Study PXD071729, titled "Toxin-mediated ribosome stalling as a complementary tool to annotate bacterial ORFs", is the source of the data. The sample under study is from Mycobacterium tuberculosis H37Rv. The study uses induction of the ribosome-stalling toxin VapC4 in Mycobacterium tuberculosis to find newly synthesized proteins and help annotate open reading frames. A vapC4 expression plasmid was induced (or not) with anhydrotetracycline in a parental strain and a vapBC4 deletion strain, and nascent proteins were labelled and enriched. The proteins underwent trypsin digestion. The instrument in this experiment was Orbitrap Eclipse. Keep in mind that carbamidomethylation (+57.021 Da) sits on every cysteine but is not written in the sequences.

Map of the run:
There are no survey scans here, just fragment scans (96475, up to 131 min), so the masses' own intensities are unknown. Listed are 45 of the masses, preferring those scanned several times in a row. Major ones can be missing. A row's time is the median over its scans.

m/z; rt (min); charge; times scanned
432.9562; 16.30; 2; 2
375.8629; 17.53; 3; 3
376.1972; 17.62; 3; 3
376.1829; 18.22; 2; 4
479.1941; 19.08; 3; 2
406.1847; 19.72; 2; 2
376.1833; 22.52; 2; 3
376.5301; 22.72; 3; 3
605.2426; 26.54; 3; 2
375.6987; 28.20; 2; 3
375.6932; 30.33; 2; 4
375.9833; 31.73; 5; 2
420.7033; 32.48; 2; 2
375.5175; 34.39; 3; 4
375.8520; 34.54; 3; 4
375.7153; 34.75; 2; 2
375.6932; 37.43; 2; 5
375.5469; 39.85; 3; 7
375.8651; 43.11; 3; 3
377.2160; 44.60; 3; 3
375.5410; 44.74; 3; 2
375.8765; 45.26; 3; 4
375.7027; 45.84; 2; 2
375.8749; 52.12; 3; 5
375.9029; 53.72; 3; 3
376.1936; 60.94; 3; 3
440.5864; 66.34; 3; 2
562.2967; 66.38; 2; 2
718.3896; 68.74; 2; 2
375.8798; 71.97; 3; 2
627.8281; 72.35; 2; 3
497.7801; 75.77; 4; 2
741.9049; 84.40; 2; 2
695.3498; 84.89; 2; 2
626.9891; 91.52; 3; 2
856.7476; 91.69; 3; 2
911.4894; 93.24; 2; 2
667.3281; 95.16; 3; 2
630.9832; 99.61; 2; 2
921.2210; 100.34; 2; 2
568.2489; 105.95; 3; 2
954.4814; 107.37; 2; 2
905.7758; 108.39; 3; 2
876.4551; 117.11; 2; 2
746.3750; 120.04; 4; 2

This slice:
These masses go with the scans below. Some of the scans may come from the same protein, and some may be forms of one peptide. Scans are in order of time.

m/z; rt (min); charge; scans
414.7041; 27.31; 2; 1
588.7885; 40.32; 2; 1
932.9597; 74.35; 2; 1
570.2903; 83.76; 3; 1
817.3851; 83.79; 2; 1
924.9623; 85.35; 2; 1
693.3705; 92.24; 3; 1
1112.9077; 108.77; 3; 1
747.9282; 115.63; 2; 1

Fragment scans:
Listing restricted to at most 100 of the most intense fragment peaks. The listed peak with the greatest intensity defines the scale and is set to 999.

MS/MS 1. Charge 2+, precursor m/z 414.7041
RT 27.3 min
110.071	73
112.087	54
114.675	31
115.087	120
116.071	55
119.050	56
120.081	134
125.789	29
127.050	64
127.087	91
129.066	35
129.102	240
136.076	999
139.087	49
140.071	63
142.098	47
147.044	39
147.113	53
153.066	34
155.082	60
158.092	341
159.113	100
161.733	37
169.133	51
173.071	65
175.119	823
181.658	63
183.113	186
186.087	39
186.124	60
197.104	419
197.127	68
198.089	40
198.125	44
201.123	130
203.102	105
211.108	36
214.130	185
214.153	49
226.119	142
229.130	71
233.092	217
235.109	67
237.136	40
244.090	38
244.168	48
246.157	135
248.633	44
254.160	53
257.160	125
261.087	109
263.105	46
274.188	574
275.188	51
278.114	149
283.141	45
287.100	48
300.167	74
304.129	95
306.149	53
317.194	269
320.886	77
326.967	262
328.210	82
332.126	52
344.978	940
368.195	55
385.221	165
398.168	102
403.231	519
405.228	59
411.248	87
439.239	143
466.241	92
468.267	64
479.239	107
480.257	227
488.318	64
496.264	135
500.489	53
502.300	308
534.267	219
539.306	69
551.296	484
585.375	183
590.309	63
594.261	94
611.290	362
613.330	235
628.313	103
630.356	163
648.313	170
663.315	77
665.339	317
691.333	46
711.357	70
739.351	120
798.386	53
Best hit: YNAYAAR 0.99
Ions assigned: {"Imm-R-NH3": 112.087, "Imm-Y": 136.076, "y1-NH3": 158.092, "y1": 175.119, "y2-NH3": 229.130, "y2": 246.157, "b2-NH3": 261.087, "b2": 278.114, "y3-NH3": 300.167, "y3": 317.194, "b3-NH3": 332.126, "y4": 480.257, "y5-NH3": 534.267, "y5": 551.296, "y6-NH3": 648.313, "y6": 665.339}
Further peaks fit a co-eluting peptide: GRPQGDQVEVR, 3+, precursor 414.22. Ions: b2 214.130, y2 274.188, y3 403.231, b4 439.239, b5 496.264, y4 502.300, b6 611.290, y5 630.356, b7 739.351

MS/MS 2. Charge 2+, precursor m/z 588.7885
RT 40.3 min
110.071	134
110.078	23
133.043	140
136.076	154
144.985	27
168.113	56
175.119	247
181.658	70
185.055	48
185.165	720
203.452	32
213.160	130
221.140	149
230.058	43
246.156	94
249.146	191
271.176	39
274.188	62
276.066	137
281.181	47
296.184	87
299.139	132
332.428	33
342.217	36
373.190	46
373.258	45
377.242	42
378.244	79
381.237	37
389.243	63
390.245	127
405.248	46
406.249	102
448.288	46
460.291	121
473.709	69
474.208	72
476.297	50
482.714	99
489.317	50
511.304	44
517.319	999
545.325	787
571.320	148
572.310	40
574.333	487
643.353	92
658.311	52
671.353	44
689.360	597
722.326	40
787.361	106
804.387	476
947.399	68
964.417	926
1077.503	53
Best hit: VICGVDKDDR 0.90
Ions assigned: {"Imm-C(cam)": 133.043, "y1": 175.119, "a2": 185.165, "b2": 213.160, "b3": 373.190, "y8-H2O^2+": 473.709, "y8-H2O^2+ isotope": 474.208, "y8^2+": 482.714, "y7-NH3": 787.361, "y7": 804.387, "y8-NH3": 947.399, "y8": 964.417, "y9": 1077.503}

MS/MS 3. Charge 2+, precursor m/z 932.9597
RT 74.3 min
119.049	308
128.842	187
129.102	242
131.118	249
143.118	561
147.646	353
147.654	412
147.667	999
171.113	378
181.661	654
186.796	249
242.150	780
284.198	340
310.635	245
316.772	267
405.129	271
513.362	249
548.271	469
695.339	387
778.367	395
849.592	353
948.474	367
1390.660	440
Best hit: AVIQPNTEGLM(ox)FTGNEK 0.90
Ions assigned: {"y1-H2O": 129.102, "a2": 143.118, "b2": 171.113, "b3": 284.198, "y5": 548.271, "y6": 695.339, "y9-CH4SO": 948.474}

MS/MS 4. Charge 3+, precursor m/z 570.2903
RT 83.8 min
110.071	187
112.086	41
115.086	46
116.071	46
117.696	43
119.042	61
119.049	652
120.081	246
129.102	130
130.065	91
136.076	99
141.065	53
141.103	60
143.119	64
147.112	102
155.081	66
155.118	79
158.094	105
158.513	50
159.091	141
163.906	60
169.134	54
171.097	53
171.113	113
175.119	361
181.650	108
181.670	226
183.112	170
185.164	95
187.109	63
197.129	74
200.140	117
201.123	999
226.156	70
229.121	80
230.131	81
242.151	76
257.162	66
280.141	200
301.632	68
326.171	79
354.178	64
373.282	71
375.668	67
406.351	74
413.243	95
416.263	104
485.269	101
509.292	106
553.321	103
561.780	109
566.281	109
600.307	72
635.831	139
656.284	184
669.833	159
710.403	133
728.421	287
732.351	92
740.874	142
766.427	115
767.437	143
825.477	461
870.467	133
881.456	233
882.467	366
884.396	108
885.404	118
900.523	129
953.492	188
Best hit: DIAAHFNDPPEELIK 0.90
Ions assigned: {"Imm-H": 110.071, "Imm-F": 120.081, "y1-H2O": 129.102, "y1": 147.112, "a2": 201.123, "b2": 229.121, "internal AAH": 280.141, "y3": 373.282, "y7^2+": 413.243, "internal PPEEL": 566.281, "y11^2+": 669.833, "y6-H2O": 710.403, "y6": 728.421, "y13-NH3^2+": 732.351, "y13^2+": 740.874, "y7": 825.477, "b8": 884.396, "b8 isotope": 885.404}

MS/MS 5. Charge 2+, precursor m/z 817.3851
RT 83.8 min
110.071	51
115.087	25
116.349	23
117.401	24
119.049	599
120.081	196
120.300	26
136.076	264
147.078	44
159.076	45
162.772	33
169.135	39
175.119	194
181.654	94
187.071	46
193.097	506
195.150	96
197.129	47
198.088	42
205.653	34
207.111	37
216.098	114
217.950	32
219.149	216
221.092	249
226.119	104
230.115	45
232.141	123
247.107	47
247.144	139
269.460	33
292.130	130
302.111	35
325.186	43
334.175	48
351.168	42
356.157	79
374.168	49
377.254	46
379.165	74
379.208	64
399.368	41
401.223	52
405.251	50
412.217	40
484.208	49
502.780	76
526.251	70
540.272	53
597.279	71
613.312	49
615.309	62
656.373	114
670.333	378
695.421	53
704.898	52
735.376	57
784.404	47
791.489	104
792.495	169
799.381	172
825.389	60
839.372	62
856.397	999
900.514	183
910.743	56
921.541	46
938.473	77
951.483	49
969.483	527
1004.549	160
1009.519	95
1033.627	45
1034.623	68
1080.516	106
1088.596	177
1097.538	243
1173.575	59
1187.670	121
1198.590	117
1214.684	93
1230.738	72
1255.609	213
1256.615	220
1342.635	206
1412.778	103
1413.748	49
Best hit: GYASGTQLGEGSFFGR 0.99
Ions assigned: {"Imm-F": 120.081, "Imm-Y": 136.076, "internal AS": 159.076, "y1": 175.119, "internal GE": 187.071, "a2": 193.097, "internal ASG-H2O": 198.088, "internal ASG": 216.098, "b2": 221.092, "internal TQ": 230.115, "y2": 232.141, "b3": 292.130, "a4": 351.168, "internal SGTQ": 374.168, "b4": 379.165, "y3": 379.208, "y10-H2O^2+": 540.272, "y5": 613.312, "y6": 670.333, "y7": 799.381, "y8-NH3": 839.372, "y8": 856.397, "y9": 969.483, "y10-NH3": 1080.516, "y10": 1097.538, "y11": 1198.590, "y12": 1255.609, "y12 isotope": 1256.615, "y13": 1342.635}

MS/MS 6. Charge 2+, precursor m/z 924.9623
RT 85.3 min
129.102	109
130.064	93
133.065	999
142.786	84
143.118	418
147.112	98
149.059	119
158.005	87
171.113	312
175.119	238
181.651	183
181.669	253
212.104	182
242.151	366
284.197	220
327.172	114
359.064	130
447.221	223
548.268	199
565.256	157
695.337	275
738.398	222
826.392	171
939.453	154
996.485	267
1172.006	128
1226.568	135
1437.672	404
Relative to scan 3, this peptide measures about 15.99 Da lighter. Recurring here: scan 3's b2, b3, y5 and y6.
Best hit: AVIQPNTEGLMFTGNEK 0.99
Ions assigned: {"y1-H2O": 129.102, "a2": 143.118, "y1": 147.112, "b2": 171.113, "internal PN": 212.104, "internal IQ": 242.151, "b3": 284.197, "y4": 447.221, "y5": 548.268, "y6": 695.337, "y9": 996.485, "y11": 1226.568, "y13": 1437.672}

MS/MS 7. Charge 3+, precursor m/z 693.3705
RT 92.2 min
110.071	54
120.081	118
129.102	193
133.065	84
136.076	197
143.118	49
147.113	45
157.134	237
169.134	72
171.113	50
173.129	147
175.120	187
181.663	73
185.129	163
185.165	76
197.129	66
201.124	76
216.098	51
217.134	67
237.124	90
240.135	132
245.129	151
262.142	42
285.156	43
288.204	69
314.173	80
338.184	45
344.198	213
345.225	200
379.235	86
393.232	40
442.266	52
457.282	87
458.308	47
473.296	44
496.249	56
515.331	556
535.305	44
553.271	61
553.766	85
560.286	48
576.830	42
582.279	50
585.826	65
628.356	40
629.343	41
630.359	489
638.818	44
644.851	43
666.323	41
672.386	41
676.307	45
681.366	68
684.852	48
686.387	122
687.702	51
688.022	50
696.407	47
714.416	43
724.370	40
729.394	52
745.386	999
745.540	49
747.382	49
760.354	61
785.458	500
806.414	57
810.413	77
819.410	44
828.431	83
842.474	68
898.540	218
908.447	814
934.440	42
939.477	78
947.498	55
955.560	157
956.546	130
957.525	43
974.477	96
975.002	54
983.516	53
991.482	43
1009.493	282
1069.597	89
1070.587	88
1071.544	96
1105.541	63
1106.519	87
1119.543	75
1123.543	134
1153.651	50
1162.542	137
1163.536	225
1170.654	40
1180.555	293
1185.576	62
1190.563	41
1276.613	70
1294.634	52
Best hit: LAEKPFVLGNTYDDGLGIR 0.99
Ions assigned: {"Imm-F": 120.081, "Imm-Y": 136.076, "internal LG-CO": 143.118, "a2": 157.134, "internal LG": 171.113, "y1": 175.120, "b2": 185.129, "internal NT": 216.098, "internal PF-CO": 217.134, "internal PF": 245.129, "internal LGN": 285.156, "y2": 288.204, "b3": 314.173, "internal PFV": 344.198, "y3": 345.225, "b7^2+": 393.232, "b4": 442.266, "internal PFVL": 457.282, "y4": 458.308, "y9-H2O^2+": 496.249, "y5": 515.331, "b10^2+": 535.305, "y10-H2O^2+": 553.271, "y10-NH3^2+": 553.766, "b11-H2O^2+": 576.830, "b11^2+": 585.826, "y6": 630.359, "y12-NH3^2+": 638.818, "b6": 686.387, "parent-NH3^3+": 687.702, "y7": 745.386, "b7": 785.458, "y15-NH3^2+": 810.413, "b8": 898.540, "y8": 908.447, "y17^2+": 947.498, "b9": 955.560, "y9-H2O": 991.482, "y9": 1009.493, "b10": 1069.597, "y10-H2O": 1105.541, "y10-NH3": 1106.519, "y10": 1123.543, "y11-H2O": 1162.542, "y11-NH3": 1163.536, "b11": 1170.654, "y11": 1180.555, "y12-NH3": 1276.613}

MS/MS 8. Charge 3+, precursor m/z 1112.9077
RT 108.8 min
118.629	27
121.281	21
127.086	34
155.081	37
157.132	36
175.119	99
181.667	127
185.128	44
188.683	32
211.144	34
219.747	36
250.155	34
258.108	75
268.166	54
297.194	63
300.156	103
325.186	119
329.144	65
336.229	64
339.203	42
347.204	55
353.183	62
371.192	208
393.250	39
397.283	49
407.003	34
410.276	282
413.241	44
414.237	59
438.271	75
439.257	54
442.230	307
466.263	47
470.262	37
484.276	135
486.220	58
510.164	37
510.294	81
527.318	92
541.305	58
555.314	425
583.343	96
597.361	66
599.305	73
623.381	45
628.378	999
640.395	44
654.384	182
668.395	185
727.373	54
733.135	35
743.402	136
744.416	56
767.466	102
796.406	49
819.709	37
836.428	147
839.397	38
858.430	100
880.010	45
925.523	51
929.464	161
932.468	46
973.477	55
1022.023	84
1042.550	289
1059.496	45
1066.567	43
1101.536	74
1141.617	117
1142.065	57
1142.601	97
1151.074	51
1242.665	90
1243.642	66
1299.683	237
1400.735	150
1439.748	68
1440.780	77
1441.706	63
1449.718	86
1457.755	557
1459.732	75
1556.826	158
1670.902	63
Best hit: GPLGLPTSAEIQEPLQITQNFQHGTLNFER at M+1 0.90
Ions assigned: {"a2": 127.086, "b2": 155.081, "y1": 175.119, "b3-H2O": 250.155, "b3": 268.166, "a4": 297.194, "b4": 325.186, "a5": 410.276, "b5": 438.271, "y7": 836.428, "y8": 973.477, "y17^2+": 1022.023, "y9": 1101.536, "y19-NH3^2+": 1142.065, "y25^2+": 1449.718}

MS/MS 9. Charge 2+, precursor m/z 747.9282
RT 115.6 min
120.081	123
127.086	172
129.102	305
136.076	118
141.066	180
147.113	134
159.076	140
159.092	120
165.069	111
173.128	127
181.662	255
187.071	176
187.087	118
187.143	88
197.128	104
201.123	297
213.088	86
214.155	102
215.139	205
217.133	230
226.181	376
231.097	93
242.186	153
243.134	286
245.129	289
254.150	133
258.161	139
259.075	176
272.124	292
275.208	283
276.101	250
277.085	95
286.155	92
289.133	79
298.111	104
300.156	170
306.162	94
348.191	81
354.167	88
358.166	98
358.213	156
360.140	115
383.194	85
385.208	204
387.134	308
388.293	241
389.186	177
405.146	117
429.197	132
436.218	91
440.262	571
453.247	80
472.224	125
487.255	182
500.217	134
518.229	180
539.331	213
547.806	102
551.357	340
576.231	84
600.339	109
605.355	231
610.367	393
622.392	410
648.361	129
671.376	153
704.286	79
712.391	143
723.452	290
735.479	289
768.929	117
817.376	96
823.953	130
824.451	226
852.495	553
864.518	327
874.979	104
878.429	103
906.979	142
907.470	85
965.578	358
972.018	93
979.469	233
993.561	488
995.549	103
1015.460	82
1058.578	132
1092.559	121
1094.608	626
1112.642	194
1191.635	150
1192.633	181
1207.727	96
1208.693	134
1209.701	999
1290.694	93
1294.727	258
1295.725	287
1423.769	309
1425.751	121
Best hit: VWPFLELAVPAPR 0.99
Ions assigned: {"Imm-F": 120.081, "Imm-W": 159.092, "a2": 258.161, "b2": 286.155, "internal PFL": 358.213, "y4": 440.262, "internal PFLE": 487.255, "y5": 539.331, "internal PFLEL": 600.339, "y11^2+": 605.355, "y6": 610.367, "internal PFLELA": 671.376, "y7": 723.452, "y8": 852.495, "y9": 965.578, "y10": 1112.642, "y11": 1209.701}
Further peaks fit a co-eluting peptide: ADLEM(ox)QIESLTEELAYLKK, 3+, precursor 747.38. Ions: y1 147.113, b2 187.071, y2 275.208, b3 300.156, y3 388.293, b4 429.197, y4 551.357, b5 576.231, y5 622.392, y6 735.479, b7 817.376, y7 864.518, y8 993.561, y9 1094.608, y11 1294.727, y12 1423.769

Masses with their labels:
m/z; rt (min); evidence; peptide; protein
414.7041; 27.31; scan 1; YNAYAAR; Possible flavoprotein (Q50616)
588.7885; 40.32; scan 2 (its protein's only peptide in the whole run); VICGVDKDDR; Uncharacterized protein (A0A654U1P3) (rests on one peptide)
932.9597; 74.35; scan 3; AVIQPNTEGLM(ox)FTGNEK; Possible flavoprotein (Q50616)
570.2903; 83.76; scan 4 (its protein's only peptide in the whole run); DIAAHFNDPPEELIK; csp (rests on one peptide)
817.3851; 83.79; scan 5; GYASGTQLGEGSFFGR; Possible flavoprotein (Q50616)
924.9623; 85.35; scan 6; AVIQPNTEGLMFTGNEK; Possible flavoprotein (Q50616)
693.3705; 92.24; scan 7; LAEKPFVLGNTYDDGLGIR; Possible flavoprotein (Q50616)
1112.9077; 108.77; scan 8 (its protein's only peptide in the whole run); GPLGLPTSAEIQEPLQITQNFQHGTLNFER at M+1; csp (rests on one peptide)
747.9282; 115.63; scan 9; VWPFLELAVPAPR; Possible flavoprotein (Q50616)

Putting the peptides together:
- Scans 1, 3, 5, 6, 7 and 9: 5 peptides of Possible flavoprotein (Rv1817, Q50616). These scans cover residues 133-162, 250-268, 377-383 and 459-474 of its 487 residues.
- Scans 4 and 8: 2 peptides of Peptidoglycan recognition protein family domain-containing protein (csp, Q79F96). These scans cover residues 385-399 and 471-500 of its 539 residues.